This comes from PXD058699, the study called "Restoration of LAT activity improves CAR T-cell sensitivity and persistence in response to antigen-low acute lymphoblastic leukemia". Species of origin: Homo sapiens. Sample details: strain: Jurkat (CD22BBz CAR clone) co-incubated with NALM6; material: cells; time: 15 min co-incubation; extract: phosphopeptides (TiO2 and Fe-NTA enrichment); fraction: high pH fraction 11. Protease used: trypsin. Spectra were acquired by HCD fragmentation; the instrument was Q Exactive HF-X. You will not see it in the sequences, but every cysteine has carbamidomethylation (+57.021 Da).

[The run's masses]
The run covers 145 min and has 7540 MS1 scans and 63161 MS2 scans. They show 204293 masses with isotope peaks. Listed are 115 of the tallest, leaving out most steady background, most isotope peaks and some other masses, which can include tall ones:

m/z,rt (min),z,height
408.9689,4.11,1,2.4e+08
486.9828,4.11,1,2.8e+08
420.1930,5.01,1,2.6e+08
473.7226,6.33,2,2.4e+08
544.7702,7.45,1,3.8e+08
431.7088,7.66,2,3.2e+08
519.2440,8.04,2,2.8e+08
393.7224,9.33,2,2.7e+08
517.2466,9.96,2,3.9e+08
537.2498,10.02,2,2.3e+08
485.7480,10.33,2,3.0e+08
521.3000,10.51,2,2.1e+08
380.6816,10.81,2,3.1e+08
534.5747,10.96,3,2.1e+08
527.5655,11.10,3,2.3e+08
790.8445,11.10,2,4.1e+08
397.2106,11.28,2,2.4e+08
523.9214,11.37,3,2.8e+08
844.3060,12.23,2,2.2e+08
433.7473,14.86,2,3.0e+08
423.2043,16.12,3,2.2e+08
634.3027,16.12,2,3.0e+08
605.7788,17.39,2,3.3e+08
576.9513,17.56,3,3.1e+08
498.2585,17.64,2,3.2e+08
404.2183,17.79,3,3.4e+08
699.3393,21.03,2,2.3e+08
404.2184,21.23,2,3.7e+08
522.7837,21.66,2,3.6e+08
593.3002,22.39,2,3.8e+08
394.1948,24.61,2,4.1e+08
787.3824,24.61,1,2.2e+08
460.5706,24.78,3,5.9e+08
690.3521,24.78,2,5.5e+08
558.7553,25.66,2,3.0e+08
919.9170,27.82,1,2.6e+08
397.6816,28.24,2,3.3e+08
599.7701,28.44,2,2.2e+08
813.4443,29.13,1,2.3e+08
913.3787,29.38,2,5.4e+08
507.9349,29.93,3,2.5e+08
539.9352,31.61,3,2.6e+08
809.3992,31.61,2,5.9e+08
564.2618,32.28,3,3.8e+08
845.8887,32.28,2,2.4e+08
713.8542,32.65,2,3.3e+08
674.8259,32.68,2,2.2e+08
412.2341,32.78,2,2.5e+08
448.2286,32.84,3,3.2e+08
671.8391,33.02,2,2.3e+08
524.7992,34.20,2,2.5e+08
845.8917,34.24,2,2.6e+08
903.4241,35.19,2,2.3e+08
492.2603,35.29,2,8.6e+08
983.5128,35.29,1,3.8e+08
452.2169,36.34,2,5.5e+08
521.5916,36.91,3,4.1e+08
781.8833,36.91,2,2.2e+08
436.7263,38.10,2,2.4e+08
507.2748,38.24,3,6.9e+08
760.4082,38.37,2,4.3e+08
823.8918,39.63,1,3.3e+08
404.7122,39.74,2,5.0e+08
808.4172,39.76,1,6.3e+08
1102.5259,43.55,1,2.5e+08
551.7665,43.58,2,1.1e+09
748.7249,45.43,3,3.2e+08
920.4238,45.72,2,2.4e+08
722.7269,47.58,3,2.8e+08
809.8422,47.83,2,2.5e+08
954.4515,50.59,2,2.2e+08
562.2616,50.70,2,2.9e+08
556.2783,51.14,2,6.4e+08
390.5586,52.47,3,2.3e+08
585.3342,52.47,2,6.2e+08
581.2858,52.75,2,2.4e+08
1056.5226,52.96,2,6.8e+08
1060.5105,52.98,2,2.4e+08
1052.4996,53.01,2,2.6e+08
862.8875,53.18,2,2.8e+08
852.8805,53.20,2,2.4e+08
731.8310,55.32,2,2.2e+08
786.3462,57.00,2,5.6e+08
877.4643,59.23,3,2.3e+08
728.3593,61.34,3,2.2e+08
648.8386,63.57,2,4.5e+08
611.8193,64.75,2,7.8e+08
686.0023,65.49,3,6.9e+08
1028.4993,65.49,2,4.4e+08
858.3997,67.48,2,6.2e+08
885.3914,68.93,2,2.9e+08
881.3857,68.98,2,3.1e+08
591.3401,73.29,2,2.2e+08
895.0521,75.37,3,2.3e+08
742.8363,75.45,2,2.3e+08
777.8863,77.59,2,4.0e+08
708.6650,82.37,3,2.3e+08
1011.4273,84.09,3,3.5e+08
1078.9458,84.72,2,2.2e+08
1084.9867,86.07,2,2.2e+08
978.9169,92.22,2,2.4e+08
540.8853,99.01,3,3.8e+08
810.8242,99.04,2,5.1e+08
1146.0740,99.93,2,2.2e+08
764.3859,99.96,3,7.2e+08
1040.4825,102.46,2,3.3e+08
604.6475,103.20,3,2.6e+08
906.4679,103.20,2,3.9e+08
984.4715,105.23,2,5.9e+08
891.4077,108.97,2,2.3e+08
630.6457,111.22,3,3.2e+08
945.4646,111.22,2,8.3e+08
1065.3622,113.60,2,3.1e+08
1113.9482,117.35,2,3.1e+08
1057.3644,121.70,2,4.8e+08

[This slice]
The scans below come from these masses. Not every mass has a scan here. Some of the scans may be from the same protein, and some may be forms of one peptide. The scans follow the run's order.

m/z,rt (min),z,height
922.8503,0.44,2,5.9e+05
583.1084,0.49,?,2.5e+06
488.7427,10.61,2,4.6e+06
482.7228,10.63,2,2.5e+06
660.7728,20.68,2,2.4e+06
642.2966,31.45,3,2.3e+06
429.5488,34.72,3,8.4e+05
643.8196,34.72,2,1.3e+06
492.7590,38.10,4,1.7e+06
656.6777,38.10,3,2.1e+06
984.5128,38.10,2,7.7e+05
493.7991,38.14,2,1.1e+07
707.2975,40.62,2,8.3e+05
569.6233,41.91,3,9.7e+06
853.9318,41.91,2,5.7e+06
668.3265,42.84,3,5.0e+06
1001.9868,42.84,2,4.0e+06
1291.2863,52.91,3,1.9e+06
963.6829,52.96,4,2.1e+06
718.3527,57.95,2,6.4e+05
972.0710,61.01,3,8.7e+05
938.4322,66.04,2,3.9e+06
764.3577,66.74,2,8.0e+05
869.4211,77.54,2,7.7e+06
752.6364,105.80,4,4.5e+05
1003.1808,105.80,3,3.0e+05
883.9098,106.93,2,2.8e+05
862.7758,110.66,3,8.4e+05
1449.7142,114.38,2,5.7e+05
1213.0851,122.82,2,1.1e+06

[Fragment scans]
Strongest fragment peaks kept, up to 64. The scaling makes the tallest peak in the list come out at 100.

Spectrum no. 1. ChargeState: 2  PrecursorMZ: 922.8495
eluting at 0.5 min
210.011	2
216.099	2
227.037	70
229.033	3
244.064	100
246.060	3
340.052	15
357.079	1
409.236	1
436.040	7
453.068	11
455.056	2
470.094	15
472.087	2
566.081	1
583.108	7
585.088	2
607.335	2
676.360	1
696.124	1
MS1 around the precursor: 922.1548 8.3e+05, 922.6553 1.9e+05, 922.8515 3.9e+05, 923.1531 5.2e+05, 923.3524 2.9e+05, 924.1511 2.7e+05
Possible identities:
  SQS[Phospho]SDTEQQS[Phospho]PTSGGGK[Label:2H(4)], probability 35%
  SQSS[Phospho]DTEQQS[Phospho]PTSGGGK[Label:2H(4)], probability 30%
  S[Phospho]QSSDTEQQS[Phospho]PTSGGGK[Label:2H(4)], probability 10%
  SQSSDT[Phospho]EQQS[Phospho]PTSGGGK[Label:2H(4)], probability 10%
  none of these, probability 15%
Peak assignments (first sequence):
607.335 → y7
216.099 → b2
676.360 → y8-H3PO4
409.236 → y5

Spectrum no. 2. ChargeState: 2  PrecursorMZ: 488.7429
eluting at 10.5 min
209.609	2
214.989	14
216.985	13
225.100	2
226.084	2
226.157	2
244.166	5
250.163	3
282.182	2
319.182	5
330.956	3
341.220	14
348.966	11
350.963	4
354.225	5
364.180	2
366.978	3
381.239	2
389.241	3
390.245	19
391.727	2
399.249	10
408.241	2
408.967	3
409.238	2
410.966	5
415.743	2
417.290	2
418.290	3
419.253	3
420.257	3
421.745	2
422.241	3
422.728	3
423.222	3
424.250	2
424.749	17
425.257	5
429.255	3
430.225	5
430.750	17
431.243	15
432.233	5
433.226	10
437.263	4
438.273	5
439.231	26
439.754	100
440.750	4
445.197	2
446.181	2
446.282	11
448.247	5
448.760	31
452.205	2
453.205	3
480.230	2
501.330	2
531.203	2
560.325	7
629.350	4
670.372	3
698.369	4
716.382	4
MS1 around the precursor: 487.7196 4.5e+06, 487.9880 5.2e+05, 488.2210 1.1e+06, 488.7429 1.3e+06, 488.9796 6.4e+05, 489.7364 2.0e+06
Possible identities:
  R[Label:13C(6)]SS[Phospho]NPPAR[Label:13C(6)], probability 85%
  R[Label:13C(6)]S[Phospho]SNPPAR[Label:13C(6)], probability 5%
Peak assignments (first sequence):
439.754 → parent-H3PO4^2
446.282 → y4
433.226 → b4-H3PO4
560.325 → y5
319.182 → b3-H3PO4
716.382 → y7-H3PO4
629.350 → y6-H3PO4
698.369 → b7-H3PO4
429.255 → y4-NH3
250.163 → b2
480.230 → parent-NH3^2
531.203 → b4

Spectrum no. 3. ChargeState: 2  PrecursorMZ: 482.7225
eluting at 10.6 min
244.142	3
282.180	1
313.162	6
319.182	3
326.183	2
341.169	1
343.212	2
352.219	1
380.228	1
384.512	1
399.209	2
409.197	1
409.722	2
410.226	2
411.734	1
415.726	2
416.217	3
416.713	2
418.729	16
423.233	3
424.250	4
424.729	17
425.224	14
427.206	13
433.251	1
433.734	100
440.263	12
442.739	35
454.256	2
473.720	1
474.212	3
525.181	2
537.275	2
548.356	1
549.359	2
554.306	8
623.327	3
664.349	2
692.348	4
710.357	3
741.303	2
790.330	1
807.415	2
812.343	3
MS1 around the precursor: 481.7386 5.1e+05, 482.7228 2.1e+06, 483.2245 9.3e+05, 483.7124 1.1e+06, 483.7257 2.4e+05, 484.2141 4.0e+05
Possible identities:
  RSS[Phospho]NPPAR, probability 95%
Peak assignments:
433.734 → parent-H3PO4^2
427.206 → b4-H3PO4
440.263 → y4
554.306 → y5
313.162 → b3-H3PO4
692.348 → b7-H3PO4
244.142 → b2
623.327 → y6-H3PO4
710.357 → y7-H3PO4
474.212 → parent-NH3^2
423.233 → y4-NH3
525.181 → b4
537.275 → y5-NH3
343.212 → y3
326.183 → y3-NH3
473.720 → parent-H2O^2
790.330 → b7

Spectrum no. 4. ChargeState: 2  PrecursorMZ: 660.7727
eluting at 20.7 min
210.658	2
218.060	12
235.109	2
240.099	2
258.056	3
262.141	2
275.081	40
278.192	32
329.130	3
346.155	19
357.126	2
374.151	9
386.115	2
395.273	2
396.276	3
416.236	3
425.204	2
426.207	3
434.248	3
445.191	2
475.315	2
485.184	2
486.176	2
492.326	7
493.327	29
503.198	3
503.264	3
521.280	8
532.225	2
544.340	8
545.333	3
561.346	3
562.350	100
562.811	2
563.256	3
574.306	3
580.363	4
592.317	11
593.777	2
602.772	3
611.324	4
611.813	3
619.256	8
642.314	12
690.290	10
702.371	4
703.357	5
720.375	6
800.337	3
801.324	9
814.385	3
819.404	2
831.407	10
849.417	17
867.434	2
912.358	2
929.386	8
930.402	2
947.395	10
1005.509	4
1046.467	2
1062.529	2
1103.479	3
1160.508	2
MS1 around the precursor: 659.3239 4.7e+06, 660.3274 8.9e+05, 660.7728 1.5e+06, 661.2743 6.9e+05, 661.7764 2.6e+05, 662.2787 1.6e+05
Possible identities:
  CGGVEQASSS[Phospho]PR[Label:13C(6)], probability 98%
Peak assignments:
275.081 → b3
278.192 → y2
346.155 → a4
849.417 → y8-H3PO4
218.060 → b2
592.317 → y6-H3PO4
690.290 → y6
947.395 → y8
801.324 → y7-NH3
374.151 → b4
521.280 → y5-H3PO4
619.256 → y5
929.386 → y8-H2O
720.375 → y7-H3PO4
1005.509 → y10-H3PO4
1103.479 → y10
800.337 → y7-H2O
434.248 → y4-H3PO4
503.198 → b5
1062.529 → y11-H3PO4
1046.467 → y9
1160.508 → y11
532.225 → y4
485.184 → b5-H2O
445.191 → y3

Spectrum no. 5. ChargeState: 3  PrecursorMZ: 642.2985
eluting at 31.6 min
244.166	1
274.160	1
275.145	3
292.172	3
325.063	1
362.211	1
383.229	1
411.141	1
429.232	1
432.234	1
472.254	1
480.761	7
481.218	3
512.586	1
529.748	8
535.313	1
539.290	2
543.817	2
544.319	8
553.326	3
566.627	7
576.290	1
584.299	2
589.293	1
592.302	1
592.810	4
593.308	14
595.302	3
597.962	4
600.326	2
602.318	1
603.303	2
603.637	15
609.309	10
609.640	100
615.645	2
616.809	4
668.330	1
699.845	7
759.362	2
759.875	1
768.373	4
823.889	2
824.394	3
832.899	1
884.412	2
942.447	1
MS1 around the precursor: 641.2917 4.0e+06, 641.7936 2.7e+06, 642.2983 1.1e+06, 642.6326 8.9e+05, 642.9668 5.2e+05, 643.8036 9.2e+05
Possible identities:
  ER[Label:13C(6)]HPS[Phospho]WR[Label:13C(6)]SEETQER[Label:13C(6)], probability 99%
Peak assignments:
609.640 → parent-H3PO4^3
699.845 → y11-H3PO4^2
768.373 → y12-H3PO4^2
616.809 → y9^2
275.145 → b2-NH3
595.302 → b5-H3PO4
824.394 → b13-H3PO4^2 M+1
292.172 → b2
823.889 → b13-H3PO4^2
884.412 → y7
539.290 → y4
472.254 → b7-H3PO4^2
668.330 → y5
429.232 → b3
274.160 → b2-H2O

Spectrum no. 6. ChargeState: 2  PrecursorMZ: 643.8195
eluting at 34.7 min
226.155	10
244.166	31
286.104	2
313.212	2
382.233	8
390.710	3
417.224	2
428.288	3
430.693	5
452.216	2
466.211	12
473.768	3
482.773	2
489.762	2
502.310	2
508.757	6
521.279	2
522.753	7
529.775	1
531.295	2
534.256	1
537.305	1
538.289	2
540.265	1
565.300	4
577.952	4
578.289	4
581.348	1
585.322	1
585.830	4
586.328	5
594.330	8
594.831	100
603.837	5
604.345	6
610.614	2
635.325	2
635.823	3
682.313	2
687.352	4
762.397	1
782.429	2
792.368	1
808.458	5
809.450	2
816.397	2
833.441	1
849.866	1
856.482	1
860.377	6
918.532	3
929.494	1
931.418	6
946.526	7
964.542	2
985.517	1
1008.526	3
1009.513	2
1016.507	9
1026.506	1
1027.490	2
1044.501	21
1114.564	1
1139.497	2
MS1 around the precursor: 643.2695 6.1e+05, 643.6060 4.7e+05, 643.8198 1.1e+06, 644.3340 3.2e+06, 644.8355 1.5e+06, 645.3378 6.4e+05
Possible identities:
  LPR[Label:13C(6)]EPS[Phospho]NPER[Label:13C(6)], probability 98%
Peak assignments:
594.831 → parent-H3PO4^2
687.352 → y6-H3PO4
1008.526 → b9-H3PO4
502.310 → b4
782.429 → b7-H3PO4
816.397 → y7-H3PO4
521.279 → y4
538.289 → y9-H3PO4^2
489.762 → y8-H3PO4^2
581.348 → b5-H2O

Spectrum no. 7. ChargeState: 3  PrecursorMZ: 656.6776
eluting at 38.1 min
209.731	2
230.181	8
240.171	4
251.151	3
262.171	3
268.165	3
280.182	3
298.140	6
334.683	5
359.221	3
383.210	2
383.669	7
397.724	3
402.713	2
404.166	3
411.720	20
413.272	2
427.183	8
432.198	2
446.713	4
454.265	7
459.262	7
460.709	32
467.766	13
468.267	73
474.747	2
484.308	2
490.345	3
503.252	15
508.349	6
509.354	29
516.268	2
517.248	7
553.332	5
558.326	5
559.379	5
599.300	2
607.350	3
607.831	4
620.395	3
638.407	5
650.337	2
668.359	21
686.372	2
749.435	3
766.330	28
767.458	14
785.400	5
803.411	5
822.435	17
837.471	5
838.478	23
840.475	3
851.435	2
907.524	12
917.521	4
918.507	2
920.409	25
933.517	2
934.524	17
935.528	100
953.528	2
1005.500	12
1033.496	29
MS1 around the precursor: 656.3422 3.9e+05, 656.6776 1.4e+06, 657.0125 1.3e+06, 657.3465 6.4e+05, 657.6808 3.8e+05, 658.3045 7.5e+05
Possible identities:
  IHR[Label:13C(6)]AS[Phospho]DPGLPAEEPK[Label:2H(4)]EK[Label:2H(4)], probability 99%
Peak assignments:
935.528 → y8
468.267 → y8^2
460.709 → b8^2
509.354 → y4
1033.496 → b9
766.330 → b6
920.409 → b8
838.478 → y7
668.359 → b6-H3PO4
411.720 → b8-H3PO4^2
822.435 → b8-H3PO4
1005.500 → a9
230.181 → internal PK[Label:2H(4)]
427.183 → internal PAEE
517.248 → b9^2
459.262 → y8-H2O^2
383.669 → b6^2
298.140 → internal PAE
334.683 → b6-H3PO4^2
638.407 → y5
553.332 → b5-H3PO4
917.521 → y8-H2O
268.165 → internal PGL
262.171 → y2-H2O
749.435 → y6-H2O
620.395 → y5-H2O
280.182 → y2
251.151 → b2
359.221 → internal EPK[Label:2H(4)]
383.210 → b7-H3PO4^2
413.272 → b3
432.198 → b7^2
918.507 → y8-NH3
484.308 → b4

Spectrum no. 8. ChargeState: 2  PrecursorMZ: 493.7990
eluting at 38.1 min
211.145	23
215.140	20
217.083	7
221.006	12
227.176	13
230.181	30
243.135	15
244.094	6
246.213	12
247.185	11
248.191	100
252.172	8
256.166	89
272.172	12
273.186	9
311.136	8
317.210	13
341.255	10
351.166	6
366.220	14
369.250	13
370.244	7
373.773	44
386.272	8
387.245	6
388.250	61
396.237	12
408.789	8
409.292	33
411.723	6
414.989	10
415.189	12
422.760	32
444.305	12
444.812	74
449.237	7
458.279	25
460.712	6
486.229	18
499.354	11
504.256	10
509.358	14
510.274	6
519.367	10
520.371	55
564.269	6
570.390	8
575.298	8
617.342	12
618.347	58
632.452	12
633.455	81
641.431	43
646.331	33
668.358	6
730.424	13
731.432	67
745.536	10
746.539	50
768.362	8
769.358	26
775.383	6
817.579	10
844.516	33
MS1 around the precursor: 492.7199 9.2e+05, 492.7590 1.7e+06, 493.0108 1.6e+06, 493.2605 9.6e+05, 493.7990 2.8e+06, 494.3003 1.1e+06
Possible identities:
  AALLK[Label:2H(4)]AS[Phospho]PK[Label:2H(4)], probability 99%
Peak assignments:
248.191 → y2
256.166 → b3
633.455 → y6-H3PO4
444.812 → parent-H3PO4^2
731.432 → y6
388.250 → y4-H3PO4
618.347 → y5
520.371 → y5-H3PO4
746.539 → y7-H3PO4
373.773 → y7-H3PO4^2
641.431 → b7-H3PO4
409.292 → y8-H3PO4^2
844.516 → y7
422.760 → y7^2
230.181 → y2-H2O
458.279 → y8^2
486.229 → y4
366.220 → y6^2
317.210 → y3-H3PO4
369.250 → b4
227.176 → internal LL
246.213 → internal LK[Label:2H(4)]
415.189 → y3
341.255 → a4
817.579 → y8-H3PO4

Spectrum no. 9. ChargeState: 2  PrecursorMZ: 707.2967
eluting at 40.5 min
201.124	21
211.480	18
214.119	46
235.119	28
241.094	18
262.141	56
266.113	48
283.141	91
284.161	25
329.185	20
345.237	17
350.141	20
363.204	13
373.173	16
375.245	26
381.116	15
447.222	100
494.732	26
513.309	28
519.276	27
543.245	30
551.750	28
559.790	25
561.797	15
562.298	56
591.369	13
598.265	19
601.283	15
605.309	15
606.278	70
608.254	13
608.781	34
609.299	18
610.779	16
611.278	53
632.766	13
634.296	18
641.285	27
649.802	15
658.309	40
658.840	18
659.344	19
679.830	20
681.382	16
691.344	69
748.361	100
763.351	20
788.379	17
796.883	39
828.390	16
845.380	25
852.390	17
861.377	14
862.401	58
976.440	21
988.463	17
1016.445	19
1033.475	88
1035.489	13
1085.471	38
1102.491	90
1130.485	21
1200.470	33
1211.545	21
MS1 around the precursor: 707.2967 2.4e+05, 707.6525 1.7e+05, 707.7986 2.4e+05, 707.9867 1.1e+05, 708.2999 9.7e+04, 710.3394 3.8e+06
Possible identities:
  NVS[Phospho]GNNGPFGQDK, probability 99%
Peak assignments:
447.222 → y4
748.361 → y7
283.141 → b3-H3PO4
1102.491 → y11-H3PO4
1033.475 → y10
691.344 → y6
862.401 → y8
262.141 → y2
214.119 → b2
658.309 → parent-H3PO4^2
1200.470 → y11
551.750 → y11-H3PO4^2
845.380 → y8-NH3
976.440 → y9
1016.445 → y10-NH3
373.173 → y3-NH3
601.283 → y12-H3PO4^2
381.116 → b3

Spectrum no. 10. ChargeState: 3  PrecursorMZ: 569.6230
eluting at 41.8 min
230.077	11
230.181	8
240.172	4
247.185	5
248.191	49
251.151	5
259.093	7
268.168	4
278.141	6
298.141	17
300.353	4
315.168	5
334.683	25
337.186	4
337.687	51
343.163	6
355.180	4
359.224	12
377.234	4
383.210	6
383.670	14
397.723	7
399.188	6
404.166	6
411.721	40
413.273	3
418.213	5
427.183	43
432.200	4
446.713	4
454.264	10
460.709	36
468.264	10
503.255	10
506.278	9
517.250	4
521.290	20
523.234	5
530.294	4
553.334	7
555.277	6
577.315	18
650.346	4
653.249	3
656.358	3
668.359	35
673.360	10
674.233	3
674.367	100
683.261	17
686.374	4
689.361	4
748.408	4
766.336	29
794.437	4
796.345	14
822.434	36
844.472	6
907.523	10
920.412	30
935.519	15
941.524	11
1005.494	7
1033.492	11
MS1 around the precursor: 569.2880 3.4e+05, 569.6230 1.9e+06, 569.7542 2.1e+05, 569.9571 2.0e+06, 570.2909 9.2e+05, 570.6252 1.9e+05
Compared with scan 7, this peptide measures about 261.16 Da lighter. Shared peaks include scan 7's b3, b6, b6^2, b7^2, b8, b8^2, b9 and b9^2. Moved by the same mass, divided by the ion's charge: that scan's y4 to 248.191 (y2 here), y5 to 377.234 (y3 here), y7 to 577.315 (y5 here), y8 to 674.367 (y6 here), y8^2 to 337.687 (y6^2 here).
Possible identities:
  IHR[Label:13C(6)]AS[Phospho]DPGLPAEEPK[Label:2H(4)], probability 99%
Peak assignments:
674.367 → y6
337.687 → y6^2
248.191 → y2
427.183 → internal PAEE
411.721 → b8-H3PO4^2
822.434 → b8-H3PO4
460.709 → b8^2
668.359 → b6-H3PO4
920.412 → b8
766.336 → b6
334.683 → b6-H3PO4^2
577.315 → y5
298.141 → internal PAE
935.519 → b9-H3PO4
383.670 → b6^2
359.224 → y3-H2O
1033.492 → b9
941.524 → y9
468.264 → b9-H3PO4^2
506.278 → y4
230.181 → y2-H2O
1005.494 → a9
259.093 → internal EE
553.334 → b5-H3PO4
383.210 → b7-H3PO4^2
844.472 → y8
251.151 → b2
432.200 → b7^2
517.250 → b9^2
377.234 → y3
268.168 → internal PGL
748.408 → y14-H3PO4^2
413.273 → b3
656.358 → y6-H2O

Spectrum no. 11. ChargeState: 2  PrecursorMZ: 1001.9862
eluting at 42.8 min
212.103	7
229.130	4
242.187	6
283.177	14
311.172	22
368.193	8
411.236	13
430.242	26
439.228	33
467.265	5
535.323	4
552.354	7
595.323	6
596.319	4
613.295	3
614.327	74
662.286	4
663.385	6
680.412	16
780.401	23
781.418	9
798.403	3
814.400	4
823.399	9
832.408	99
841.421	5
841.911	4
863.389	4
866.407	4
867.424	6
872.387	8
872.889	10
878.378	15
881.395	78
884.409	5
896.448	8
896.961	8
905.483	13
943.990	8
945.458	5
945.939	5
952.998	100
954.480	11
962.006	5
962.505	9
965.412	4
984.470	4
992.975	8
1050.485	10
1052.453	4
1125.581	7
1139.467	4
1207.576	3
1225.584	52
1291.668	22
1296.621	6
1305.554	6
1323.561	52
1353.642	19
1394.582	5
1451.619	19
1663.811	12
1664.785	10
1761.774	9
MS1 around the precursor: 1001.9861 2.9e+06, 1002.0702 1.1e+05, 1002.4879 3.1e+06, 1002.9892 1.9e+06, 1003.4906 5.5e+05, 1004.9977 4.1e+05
Possible identities:
  LKPGGVGAPSSSSPS[Phospho]PSPSAR, probability 98%
Peak assignments:
952.998 → parent-H3PO4^2
832.408 → y19-H3PO4^2
881.395 → y19^2
614.327 → y6
1323.561 → y13
1225.584 → y13-H3PO4
439.228 → internal PGGVGA
430.242 → y4
780.401 → y8-H3PO4
1291.668 → b15-H3PO4
311.172 → internal PGGV
1353.642 → y15-H3PO4
1451.619 → y15
680.412 → b8
878.378 → y8
283.177 → internal KPG
1663.811 → y19-H3PO4
954.480 → y10-H3PO4
872.889 → y19-NH3^2
1761.774 → y19
368.193 → internal PGGVG
872.387 → y19-H2O^2
992.975 → parent-H2O^2
896.448 → y20-H3PO4^2
1125.581 → b13
212.103 → internal PGG
552.354 → b6
1305.554 → y13-H2O
867.424 → y9-H3PO4
1296.621 → y14-H3PO4
663.385 → b8-NH3
242.187 → b2
467.265 → b11-H2O^2
1394.582 → y14
945.458 → y20^2
1139.467 → y11
662.286 → y13^2
965.412 → y9
229.130 → y2-NH3
1052.453 → y10
596.319 → y6-H2O
535.323 → b6-NH3
613.295 → y13-H3PO4^2

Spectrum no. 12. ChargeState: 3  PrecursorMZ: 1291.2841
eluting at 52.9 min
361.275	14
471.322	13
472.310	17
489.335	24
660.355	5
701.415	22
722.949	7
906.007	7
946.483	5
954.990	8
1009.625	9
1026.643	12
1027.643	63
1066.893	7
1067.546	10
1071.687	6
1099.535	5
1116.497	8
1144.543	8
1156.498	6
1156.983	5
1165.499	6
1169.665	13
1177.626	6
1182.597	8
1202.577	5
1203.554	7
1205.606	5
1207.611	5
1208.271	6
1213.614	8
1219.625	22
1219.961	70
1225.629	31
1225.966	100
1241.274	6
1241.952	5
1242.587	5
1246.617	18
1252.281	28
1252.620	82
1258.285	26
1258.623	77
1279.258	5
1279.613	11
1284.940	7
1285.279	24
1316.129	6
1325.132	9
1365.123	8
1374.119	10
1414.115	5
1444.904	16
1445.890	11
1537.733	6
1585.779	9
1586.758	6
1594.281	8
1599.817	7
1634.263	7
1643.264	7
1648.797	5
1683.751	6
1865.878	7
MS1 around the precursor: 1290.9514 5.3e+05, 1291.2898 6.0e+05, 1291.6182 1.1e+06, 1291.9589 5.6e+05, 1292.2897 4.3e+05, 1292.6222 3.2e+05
Possible identities:
  ESEK[Label:2H(4)]S[Phospho]LENETLNK[Label:2H(4)]EEDCHS[Phospho]PTSK[Label:2H(4)]PPK[Label:2H(4)]PDQPLK[Label:2H(4)], probability 55%
  ES[Phospho]EK[Label:2H(4)]SLENETLNK[Label:2H(4)]EEDCHS[Phospho]PTSK[Label:2H(4)]PPK[Label:2H(4)]PDQPLK[Label:2H(4)], probability 25%
  ESEK[Label:2H(4)]SLENET[Phospho]LNK[Label:2H(4)]EEDCHS[Phospho]PTSK[Label:2H(4)]PPK[Label:2H(4)]PDQPLK[Label:2H(4)], probability 10%
Peak assignments (first sequence):
1258.623 → parent-H3PO4^3
1027.643 → y9
1285.279 → parent-H2O^3
489.335 → y4
701.415 → y6
1246.617 → b11-H3PO4
472.310 → y4-NH3
1444.904 → y13
361.275 → y3
471.322 → y4-H2O
1374.119 → b23-H3PO4^2
1009.625 → y9-H2O
954.990 → y16^2
906.007 → y16-H3PO4^2
1643.264 → b28-H3PO4^2
1865.878 → b16-H3PO4
722.949 → y13^2
1165.499 → b19-H3PO4^2
1683.751 → b28-NH3^2
946.483 → y16-NH3^2
660.355 → b6-H3PO4
1207.611 → y20^2
1414.115 → b23-H2O^2

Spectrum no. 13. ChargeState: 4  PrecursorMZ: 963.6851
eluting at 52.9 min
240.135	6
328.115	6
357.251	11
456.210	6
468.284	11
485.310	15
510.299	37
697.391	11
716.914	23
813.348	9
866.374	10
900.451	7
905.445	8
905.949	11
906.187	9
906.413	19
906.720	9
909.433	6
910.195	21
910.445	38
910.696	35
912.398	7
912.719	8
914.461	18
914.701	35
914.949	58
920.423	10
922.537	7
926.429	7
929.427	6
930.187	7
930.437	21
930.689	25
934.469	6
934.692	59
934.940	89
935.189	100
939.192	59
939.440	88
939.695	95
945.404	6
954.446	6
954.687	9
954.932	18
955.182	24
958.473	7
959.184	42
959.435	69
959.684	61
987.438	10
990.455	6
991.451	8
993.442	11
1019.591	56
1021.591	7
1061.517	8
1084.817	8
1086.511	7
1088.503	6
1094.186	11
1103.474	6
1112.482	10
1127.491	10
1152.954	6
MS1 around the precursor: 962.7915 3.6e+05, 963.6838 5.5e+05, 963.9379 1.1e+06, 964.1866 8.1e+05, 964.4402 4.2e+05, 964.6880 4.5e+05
Possible identities:
  ESEKS[Phospho]LENETLNKEEDCHS[Phospho]PTSKPPKPDQPLK, probability 25%
  ES[Phospho]EKS[Phospho]LENETLNKEEDCHSPTSKPPKPDQPLK, probability 20%
  ES[Phospho]EKSLENETLNKEEDCHS[Phospho]PTSKPPKPDQPLK, probability 20%
  ESEKSLENET[Phospho]LNKEEDCHS[Phospho]PTSKPPKPDQPLK, probability 10%
  none of these, probability 25%
Peak assignments (first sequence):
939.695 → parent-H3PO4^4 M+2
939.440 → parent-H3PO4^4 M+1
959.435 → parent-NH3^4
959.684 → parent-NH3^4 M+1
939.192 → parent-H3PO4^4
1019.591 → y9
959.184 → parent-H2O^4
510.299 → y9^2
716.914 → y13^2
485.310 → y4
468.284 → y4-NH3
357.251 → y3
697.391 → y6
922.537 → y8
929.427 → b16-H3PO4^2
328.115 → b3-H2O
909.433 → y23^3
456.210 → b4-H2O
990.455 → y25^3

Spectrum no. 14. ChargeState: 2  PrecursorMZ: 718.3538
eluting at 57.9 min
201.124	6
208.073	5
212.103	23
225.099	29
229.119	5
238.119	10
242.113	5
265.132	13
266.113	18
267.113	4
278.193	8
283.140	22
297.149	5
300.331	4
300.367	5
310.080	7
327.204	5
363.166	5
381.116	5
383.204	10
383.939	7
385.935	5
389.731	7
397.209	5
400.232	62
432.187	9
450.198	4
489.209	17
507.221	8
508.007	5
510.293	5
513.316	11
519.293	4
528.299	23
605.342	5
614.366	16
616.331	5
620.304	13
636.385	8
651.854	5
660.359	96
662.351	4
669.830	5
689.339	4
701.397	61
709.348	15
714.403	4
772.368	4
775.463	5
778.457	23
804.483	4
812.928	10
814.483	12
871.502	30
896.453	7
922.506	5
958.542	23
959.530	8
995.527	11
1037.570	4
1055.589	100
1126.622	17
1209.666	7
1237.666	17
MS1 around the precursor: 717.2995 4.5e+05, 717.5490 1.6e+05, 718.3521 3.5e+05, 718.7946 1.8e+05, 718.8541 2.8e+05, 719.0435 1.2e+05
Possible identities:
  QT[Phospho]APSGLSTLPQR, probability 99%
Peak assignments:
1055.589 → y10
400.232 → y3
701.397 → y6
871.502 → y8
528.299 → y10^2
212.103 → b2-H3PO4
958.542 → y9
283.140 → b3-H3PO4
1126.622 → y11
614.366 → y5
709.348 → parent-H2O^2
814.483 → y7
513.316 → y4
383.204 → y3-NH3
1209.666 → y12-H3PO4
310.080 → b2
201.124 → internal LS
605.342 → y12-H3PO4^2
381.116 → b3
242.113 → internal PSG
519.293 → y10-H2O^2
1037.570 → y10-H2O

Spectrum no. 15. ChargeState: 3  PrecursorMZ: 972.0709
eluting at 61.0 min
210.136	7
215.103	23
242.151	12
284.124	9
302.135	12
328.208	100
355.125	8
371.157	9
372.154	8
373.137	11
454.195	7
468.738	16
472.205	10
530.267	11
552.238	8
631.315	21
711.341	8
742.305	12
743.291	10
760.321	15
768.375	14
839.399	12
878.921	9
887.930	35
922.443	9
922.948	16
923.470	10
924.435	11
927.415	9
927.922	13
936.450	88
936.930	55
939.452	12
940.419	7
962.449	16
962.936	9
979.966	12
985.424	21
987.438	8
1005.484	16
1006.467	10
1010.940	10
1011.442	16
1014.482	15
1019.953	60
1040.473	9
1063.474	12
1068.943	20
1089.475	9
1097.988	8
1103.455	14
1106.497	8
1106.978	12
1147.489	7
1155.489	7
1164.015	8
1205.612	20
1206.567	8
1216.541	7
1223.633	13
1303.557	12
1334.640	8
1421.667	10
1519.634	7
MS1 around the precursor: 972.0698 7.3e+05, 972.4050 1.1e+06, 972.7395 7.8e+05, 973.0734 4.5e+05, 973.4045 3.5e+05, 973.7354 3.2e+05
Possible identities:
  VDSSTNSSPS[Phospho]PQQSESLS[Phospho]PAHTSDFR[Label:13C(6)], probability 95%
Peak assignments:
328.208 → y2
936.450 → y8
1019.953 → y18-H3PO4^2
936.930 → y16^2
887.930 → y16-H3PO4^2
215.103 → b2
631.315 → y5
1205.612 → y11-H3PO4
1068.943 → y18^2
468.738 → y8^2
1005.484 → y9-H3PO4
760.321 → y13^2
1103.455 → y9
768.375 → y6
927.922 → y16-H2O^2
1063.474 → y19-H3PO4^2
1303.557 → y11
302.135 → b3
1106.978 → y20-H3PO4^2
839.399 → y7
530.267 → y4
472.205 → b5-H2O
1421.667 → y13-H3PO4
371.157 → b4-H2O
284.124 → b3-H2O
711.341 → y13-H3PO4^2
1164.015 → y21-H3PO4^2
1334.640 → y12-H3PO4
552.238 → y9^2
1519.634 → y13
1216.541 → y10

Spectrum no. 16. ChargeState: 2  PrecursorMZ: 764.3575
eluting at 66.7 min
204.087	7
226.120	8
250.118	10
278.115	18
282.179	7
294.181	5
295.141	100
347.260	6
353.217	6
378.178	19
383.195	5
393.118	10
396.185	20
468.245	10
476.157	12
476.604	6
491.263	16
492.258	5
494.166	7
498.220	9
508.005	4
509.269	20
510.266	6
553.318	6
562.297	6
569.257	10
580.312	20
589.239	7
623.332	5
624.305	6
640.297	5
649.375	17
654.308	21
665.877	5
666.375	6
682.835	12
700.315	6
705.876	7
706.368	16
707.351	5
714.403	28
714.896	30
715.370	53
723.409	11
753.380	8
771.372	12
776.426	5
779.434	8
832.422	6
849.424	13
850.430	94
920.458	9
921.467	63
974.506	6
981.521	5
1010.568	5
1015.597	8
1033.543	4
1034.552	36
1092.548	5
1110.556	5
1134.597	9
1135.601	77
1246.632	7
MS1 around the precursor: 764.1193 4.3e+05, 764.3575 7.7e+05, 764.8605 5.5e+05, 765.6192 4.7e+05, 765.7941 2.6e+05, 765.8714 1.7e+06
Possible identities:
  S[Phospho]PQTLAPVGEDAMK[Label:2H(4)], probability 99%
Peak assignments:
295.141 → b3-H3PO4
850.430 → y8
1135.601 → y11
921.467 → y9
715.370 → parent-H3PO4^2
1034.552 → y10
654.308 → y6
509.269 → b5-H3PO4
396.185 → b4-H3PO4
580.312 → b6-H3PO4
476.157 → b4-H2O
569.257 → internal PVGEDA
393.118 → b3
468.245 → y4
498.220 → internal PVGED
226.120 → internal PQ
753.380 → y7
589.239 → b5-H2O
494.166 → b4
1246.632 → y12-NH3
282.179 → y2
353.217 → y3
832.422 → y8-H2O
383.195 → internal PVGE
776.426 → b8-H3PO4
623.332 → y12-H2O^2

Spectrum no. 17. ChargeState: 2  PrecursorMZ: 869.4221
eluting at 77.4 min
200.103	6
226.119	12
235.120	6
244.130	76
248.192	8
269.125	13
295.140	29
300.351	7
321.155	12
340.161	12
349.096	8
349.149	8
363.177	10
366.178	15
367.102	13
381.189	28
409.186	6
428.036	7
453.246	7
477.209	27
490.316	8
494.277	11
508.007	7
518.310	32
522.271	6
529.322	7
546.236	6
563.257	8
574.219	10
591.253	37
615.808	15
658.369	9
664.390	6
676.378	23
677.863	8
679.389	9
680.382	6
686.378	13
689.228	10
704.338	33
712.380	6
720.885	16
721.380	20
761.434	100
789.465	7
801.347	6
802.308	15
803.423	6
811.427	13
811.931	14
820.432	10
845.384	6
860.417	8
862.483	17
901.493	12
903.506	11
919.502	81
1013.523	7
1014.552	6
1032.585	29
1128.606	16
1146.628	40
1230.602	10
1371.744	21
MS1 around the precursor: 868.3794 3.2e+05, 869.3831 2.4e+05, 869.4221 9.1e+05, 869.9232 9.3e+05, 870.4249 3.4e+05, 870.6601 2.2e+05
Possible identities:
  QAS[Phospho]PQNLGTPGLLHPQ, probability 99%
Peak assignments:
761.434 → y7
919.502 → y9
244.130 → y2
1146.628 → y11
518.310 → internal PGLLH
1032.585 → y10
381.189 → y3
1371.744 → y13
862.483 → y8
720.885 → y14-H3PO4^2
802.308 → b7-NH3
366.178 → b4-H3PO4
367.102 → b3
686.378 → y13^2
269.125 → b3-H3PO4
901.493 → y9-H2O
340.161 → internal PQN
226.119 → y2-H2O
494.277 → y4
689.228 → b6-NH3
820.432 → parent-H3PO4^2
363.177 → y3-H2O
860.417 → parent-H2O^2
677.863 → y13-NH3^2
453.246 → internal PQNL
200.103 → b2
235.120 → internal HP

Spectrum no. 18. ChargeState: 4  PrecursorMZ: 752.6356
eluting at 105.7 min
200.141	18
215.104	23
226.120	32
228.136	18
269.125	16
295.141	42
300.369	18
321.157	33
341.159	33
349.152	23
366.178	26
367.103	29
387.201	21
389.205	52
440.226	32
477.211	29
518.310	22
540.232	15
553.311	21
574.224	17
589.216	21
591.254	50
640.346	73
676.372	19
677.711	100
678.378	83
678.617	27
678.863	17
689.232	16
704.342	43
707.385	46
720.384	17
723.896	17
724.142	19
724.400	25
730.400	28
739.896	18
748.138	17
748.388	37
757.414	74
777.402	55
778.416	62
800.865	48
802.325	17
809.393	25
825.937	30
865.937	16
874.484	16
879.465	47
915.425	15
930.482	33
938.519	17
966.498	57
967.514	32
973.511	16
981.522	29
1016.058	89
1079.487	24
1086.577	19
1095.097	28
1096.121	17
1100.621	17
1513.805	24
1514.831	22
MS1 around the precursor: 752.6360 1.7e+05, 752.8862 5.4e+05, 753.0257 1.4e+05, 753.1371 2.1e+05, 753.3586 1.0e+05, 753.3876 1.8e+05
Possible identities:
  QAS[Phospho]PQNLGTPGLLHPQTSPLLHSLVGQH, probability 90%
Peak assignments:
677.711 → y19^3
1016.058 → y19^2
757.414 → y14^2
640.346 → y6
777.402 → y7
389.205 → y7^2
748.388 → parent-NH3^4
341.159 → y3
226.120 → internal PQ
440.226 → y4
825.937 → y15^2
367.103 → b3
1095.097 → y21^2
730.400 → y21^3
366.178 → b4-H3PO4
1513.805 → y14
518.310 → internal PGLLH
553.311 → y5
1086.577 → y21-NH3^2
200.141 → internal NL-CO
228.136 → internal NL
748.138 → parent-H2O^4
802.325 → b7-NH3
1100.621 → y10
689.232 → b6-NH3
269.125 → b3-H3PO4

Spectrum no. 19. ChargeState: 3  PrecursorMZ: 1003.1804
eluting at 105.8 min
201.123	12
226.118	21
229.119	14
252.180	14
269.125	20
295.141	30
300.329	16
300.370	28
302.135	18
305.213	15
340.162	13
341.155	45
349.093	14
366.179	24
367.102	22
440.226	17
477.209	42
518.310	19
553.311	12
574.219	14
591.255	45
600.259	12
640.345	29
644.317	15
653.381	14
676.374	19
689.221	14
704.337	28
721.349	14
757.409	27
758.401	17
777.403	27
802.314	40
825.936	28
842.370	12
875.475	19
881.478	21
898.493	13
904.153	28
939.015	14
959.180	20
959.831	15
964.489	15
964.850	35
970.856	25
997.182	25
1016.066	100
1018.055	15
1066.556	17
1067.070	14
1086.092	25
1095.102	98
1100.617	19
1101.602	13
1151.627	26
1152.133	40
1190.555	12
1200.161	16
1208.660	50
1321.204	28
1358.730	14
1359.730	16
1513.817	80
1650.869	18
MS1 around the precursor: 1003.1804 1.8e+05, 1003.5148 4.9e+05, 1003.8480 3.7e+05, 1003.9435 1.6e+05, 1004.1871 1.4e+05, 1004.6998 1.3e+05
The same neutral mass as scan 18, at another charge and at about the same time. Shared peaks include scan 18's y6, y7, y10, y14, y14^2, y15^2, y19^2 and y21^2.
Possible identities:
  QAS[Phospho]PQNLGTPGLLHPQTSPLLHSLVGQH, probability 99%
Peak assignments:
1016.066 → y19^2
1095.102 → y21^2
1513.817 → y14
1208.660 → y23^2
341.155 → y3
1152.133 → y22^2 M+1
802.314 → b7-NH3
640.345 → y6
825.936 → y15^2
1321.204 → y25^2
777.403 → y7
757.409 → y14^2
1151.627 → y22^2
997.182 → parent-H2O^3
1086.092 → y21-H2O^2
366.179 → b4-H3PO4
367.102 → b3
226.118 → internal PQ
269.125 → b3-H3PO4
518.310 → internal PGLLH
1100.617 → y10
1650.869 → y15
440.226 → y4
1200.161 → y23-NH3^2
939.015 → y17^2
689.221 → b6-NH3
721.349 → b7-H3PO4
349.093 → b3-H2O
1067.070 → b21-H3PO4^2
340.162 → internal PQN
553.311 → y5
201.123 → internal SL

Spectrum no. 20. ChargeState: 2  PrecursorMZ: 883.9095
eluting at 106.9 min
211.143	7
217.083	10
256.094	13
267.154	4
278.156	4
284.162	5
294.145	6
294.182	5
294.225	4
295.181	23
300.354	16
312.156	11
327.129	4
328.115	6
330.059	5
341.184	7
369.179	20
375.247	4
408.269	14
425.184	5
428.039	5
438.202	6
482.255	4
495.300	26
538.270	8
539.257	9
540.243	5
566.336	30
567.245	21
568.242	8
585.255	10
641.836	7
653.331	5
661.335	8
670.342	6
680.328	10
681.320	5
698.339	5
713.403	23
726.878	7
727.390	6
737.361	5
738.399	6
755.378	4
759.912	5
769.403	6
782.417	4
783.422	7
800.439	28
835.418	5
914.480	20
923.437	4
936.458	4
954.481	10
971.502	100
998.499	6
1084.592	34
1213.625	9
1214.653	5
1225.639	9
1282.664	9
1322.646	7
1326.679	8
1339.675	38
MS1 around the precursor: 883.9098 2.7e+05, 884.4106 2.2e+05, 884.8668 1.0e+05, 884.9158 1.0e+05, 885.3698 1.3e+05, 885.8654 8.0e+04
Possible identities:
  ESIGS[Phospho]ELGNSFASNIR[Label:13C(6)], probability 99%
Peak assignments:
971.502 → y9
1339.675 → y13-H3PO4
1084.592 → y10
566.336 → y5
800.439 → y7
495.300 → y4
713.403 → y6
914.480 → y8
369.179 → b4-H2O
408.269 → y3
312.156 → b3-H2O
217.083 → b2
954.481 → y9-NH3
585.255 → b6-H3PO4
1282.664 → y12-H3PO4
1213.625 → y11
641.836 → y12-H3PO4^2
783.422 → y7-NH3
726.878 → y14-H3PO4^2
670.342 → y13-H3PO4^2
698.339 → b7-H3PO4
294.225 → y2
782.417 → y7-H2O

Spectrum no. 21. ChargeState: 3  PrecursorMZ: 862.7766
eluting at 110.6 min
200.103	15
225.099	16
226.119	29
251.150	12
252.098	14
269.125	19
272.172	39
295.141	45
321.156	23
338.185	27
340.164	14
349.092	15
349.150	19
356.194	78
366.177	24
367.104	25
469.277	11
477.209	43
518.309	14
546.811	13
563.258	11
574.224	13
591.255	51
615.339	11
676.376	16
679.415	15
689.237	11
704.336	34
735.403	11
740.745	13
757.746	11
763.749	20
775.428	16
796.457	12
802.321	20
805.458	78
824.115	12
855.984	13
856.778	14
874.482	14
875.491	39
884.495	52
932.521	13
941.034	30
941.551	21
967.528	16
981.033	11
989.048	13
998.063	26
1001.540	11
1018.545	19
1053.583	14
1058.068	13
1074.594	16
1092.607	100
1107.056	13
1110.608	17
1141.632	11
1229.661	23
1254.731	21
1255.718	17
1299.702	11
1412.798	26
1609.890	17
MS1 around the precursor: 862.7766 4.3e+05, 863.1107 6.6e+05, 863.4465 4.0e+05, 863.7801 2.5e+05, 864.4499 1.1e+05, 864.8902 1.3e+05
Compared with scan 18, the neutral mass is about 421.21 Da lighter. Shared peaks include that scan's b3. Moved by the same mass, divided by the ion's charge: scan 18's y7 to 356.194 (y3 here), y10 to 679.415 (y6 here), y14 to 1092.607 (y10 here), y14^2 to 546.811 (y10^2 here), y15^2 to 615.339 (y11^2 here).
Possible identities:
  QAS[Phospho]PQNLGTPGLLHPQTSPLLHSL, probability 99%
Peak assignments:
1092.607 → y10
356.194 → y3
805.458 → y15^2
884.495 → y17^2
875.491 → y17-H2O^2
941.034 → y18^2
226.119 → internal PQ
338.185 → y3-H2O
998.063 → y19^2
367.104 → b3
366.177 → b4-H3PO4
1229.661 → y11
802.321 → b7-NH3
269.125 → b3-H3PO4
1609.890 → y15
1110.608 → y21^2
225.099 → internal HS
1074.594 → y10-H2O
200.103 → b2
679.415 → y6
349.092 → b3-H2O
856.778 → parent-H2O^3
518.309 → internal PGLLH
1053.583 → y20-NH3^2
340.164 → internal PQN
546.811 → y10^2
855.984 → y16^2
740.745 → y21^3
989.048 → y19-H2O^2
1107.056 → b21-H2O^2
932.521 → y18-NH3^2
796.457 → y15-H2O^2
251.150 → internal LH
615.339 → y11^2
689.237 → b6-NH3
469.277 → y4

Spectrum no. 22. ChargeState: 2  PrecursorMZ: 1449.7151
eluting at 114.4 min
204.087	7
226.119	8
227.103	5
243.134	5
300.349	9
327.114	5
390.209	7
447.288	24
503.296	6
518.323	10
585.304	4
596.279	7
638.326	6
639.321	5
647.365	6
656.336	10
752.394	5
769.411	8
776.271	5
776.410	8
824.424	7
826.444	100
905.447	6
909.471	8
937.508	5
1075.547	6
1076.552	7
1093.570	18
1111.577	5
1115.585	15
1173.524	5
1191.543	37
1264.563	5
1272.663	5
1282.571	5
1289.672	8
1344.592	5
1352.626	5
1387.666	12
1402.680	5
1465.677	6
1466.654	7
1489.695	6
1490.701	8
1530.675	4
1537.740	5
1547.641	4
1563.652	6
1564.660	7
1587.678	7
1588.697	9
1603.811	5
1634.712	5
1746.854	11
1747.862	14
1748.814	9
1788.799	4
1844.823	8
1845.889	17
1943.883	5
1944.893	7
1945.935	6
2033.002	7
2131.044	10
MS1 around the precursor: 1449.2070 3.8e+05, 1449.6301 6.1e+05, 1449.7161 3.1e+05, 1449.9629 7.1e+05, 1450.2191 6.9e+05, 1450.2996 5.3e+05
Possible identities:
  LSAQGQAISVVGSLSSMS[Phospho]PLEEEAPQAK[Label:2H(4)], probability 95%
Peak assignments:
447.288 → y4
1845.889 → y18-H3PO4
1115.585 → y10
1747.862 → y17-H3PO4 M+1
1746.854 → y17-H3PO4
656.336 → b7
518.323 → y5
776.410 → y7
1490.701 → y14-H3PO4 M+1
769.411 → b8
1844.823 → y17
1944.893 → y18 M+1
1587.678 → y14
638.326 → b7-H2O
905.447 → y8
647.365 → y6
1489.695 → y14-H3PO4
1943.883 → y18
1402.680 → y13-H3PO4
1282.571 → y11
1264.563 → y11-H2O
639.321 → b7-NH3
937.508 → b10-H2O
752.394 → b8-NH3
585.304 → b6

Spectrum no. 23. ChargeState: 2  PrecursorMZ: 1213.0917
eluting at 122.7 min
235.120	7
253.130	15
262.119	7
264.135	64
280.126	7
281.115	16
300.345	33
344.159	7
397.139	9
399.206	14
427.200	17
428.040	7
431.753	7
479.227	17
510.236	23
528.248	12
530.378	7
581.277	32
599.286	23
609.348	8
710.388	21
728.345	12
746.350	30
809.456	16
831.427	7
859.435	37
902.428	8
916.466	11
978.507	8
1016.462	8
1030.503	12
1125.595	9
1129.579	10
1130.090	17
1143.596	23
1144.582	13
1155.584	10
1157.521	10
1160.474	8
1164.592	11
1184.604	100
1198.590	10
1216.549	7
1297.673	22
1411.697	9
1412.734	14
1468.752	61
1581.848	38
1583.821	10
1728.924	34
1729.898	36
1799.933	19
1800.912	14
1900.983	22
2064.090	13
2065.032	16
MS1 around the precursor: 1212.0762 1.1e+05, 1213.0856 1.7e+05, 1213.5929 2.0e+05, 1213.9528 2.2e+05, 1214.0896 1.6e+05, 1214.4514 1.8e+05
Possible identities:
  S[Phospho]PPYTAFLGNLPYDVTEESIK[Label:2H(4)], probability 90%
Peak assignments:
1184.604 → y10
264.135 → b3-H3PO4
1468.752 → y13
1581.848 → y14
859.435 → b8-H3PO4
1728.924 → y15
746.350 → b7-H3PO4
1143.596 → b11-H3PO4
599.286 → b6-H3PO4
1900.983 → y17
1297.673 → y11
710.388 → y6
1799.933 → y16
427.200 → b4-H3PO4
1130.090 → y20^2 M+1
809.456 → y7
1030.503 → b10-H3PO4
528.248 → b5-H3PO4
916.466 → b9-H3PO4
1129.579 → y20^2
609.348 → y5

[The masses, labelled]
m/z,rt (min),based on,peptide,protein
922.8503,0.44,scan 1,SQS[Phospho]SDTEQQS[Phospho]PTSGGGK[Label:2H(4)] (site uncertain),EIF4B
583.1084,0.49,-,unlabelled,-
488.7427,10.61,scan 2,R[Label:13C(6)]SS[Phospho]NPPAR[Label:13C(6)] (site uncertain),EIF4B
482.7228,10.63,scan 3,RSS[Phospho]NPPAR,EIF4B
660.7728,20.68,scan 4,CGGVEQASSS[Phospho]PR[Label:13C(6)],ZMYM4
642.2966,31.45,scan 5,ER[Label:13C(6)]HPS[Phospho]WR[Label:13C(6)]SEETQER[Label:13C(6)],EIF4B
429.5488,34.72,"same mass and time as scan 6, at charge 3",LPR[Label:13C(6)]EPS[Phospho]NPER[Label:13C(6)],EIF4B
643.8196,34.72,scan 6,LPR[Label:13C(6)]EPS[Phospho]NPER[Label:13C(6)],EIF4B
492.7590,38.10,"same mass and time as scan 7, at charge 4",IHR[Label:13C(6)]AS[Phospho]DPGLPAEEPK[Label:2H(4)]EK[Label:2H(4)],CAD
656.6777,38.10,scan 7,IHR[Label:13C(6)]AS[Phospho]DPGLPAEEPK[Label:2H(4)]EK[Label:2H(4)],CAD
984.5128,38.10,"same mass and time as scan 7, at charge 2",IHR[Label:13C(6)]AS[Phospho]DPGLPAEEPK[Label:2H(4)]EK[Label:2H(4)],CAD
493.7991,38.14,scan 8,AALLK[Label:2H(4)]AS[Phospho]PK[Label:2H(4)],RPL14
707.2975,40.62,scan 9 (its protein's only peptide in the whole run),NVS[Phospho]GNNGPFGQDK,AFF2 (rests on one peptide)
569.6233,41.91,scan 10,IHR[Label:13C(6)]AS[Phospho]DPGLPAEEPK[Label:2H(4)],CAD
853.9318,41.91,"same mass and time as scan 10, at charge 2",IHR[Label:13C(6)]AS[Phospho]DPGLPAEEPK[Label:2H(4)],CAD
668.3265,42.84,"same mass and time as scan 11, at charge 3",LKPGGVGAPSSSSPS[Phospho]PSPSAR,SYMPK
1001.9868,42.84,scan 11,LKPGGVGAPSSSSPS[Phospho]PSPSAR,SYMPK
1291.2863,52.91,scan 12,ESEK[Label:2H(4)]S[Phospho]LENETLNK[Label:2H(4)]EEDCHS[Phospho]PTSK[Label:2H(4)]PPK[Label:2H(4)]PDQPLK[Label:2H(4)] (site uncertain),EIF4B
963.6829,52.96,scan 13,ESEKS[Phospho]LENETLNKEEDCHS[Phospho]PTSKPPKPDQPLK (only a guess),"EIF4B, if the peptide is right"
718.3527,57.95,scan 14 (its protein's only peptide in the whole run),QT[Phospho]APSGLSTLPQR,AURKB (rests on one peptide)
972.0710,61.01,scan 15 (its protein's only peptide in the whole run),VDSSTNSSPS[Phospho]PQQSESLS[Phospho]PAHTSDFR[Label:13C(6)],BCL7B (rests on one peptide)
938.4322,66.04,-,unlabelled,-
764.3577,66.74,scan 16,S[Phospho]PQTLAPVGEDAMK[Label:2H(4)],SYMPK
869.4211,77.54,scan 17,QAS[Phospho]PQNLGTPGLLHPQ,CAD
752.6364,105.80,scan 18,QAS[Phospho]PQNLGTPGLLHPQTSPLLHSLVGQH,CAD
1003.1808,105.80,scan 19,QAS[Phospho]PQNLGTPGLLHPQTSPLLHSLVGQH,CAD
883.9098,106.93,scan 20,ESIGS[Phospho]ELGNSFASNIR[Label:13C(6)],ZMYM4
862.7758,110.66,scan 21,QAS[Phospho]PQNLGTPGLLHPQTSPLLHSL,CAD
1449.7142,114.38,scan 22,LSAQGQAISVVGSLSSMS[Phospho]PLEEEAPQAK[Label:2H(4)],SYMPK
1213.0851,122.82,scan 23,S[Phospho]PPYTAFLGNLPYDVTEESIK[Label:2H(4)],EIF4B

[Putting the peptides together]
- Scans 1, 2, 3, 5, 6, 12 and 23: 6 peptides of Eukaryotic translation initiation factor 4B (EIF4B, P23588). These scans cover residues 93-113, 126-135, 402-415, 441-472 and 487-511 of its 611 residues. Scan 13 may belong here too.
- Scans 4 and 20: 2 peptides of Zinc finger MYM-type protein 4 (ZMYM4, Q5VZL5). These scans cover residues 233-248 and 1232-1243 of its 1548 residues.
- Scans 7, 10, 17, 18, 19 and 21: 5 peptides of Multifunctional protein CAD (CAD, P27708). These scans cover residues 1855-1871 and 1898-1925 of its 2225 residues.
- Scans 11, 16 and 22: 3 peptides of Symplekin (SYMPK, Q92797). These scans cover residues 493-520, 1159-1179 and 1243-1256 of its 1274 residues.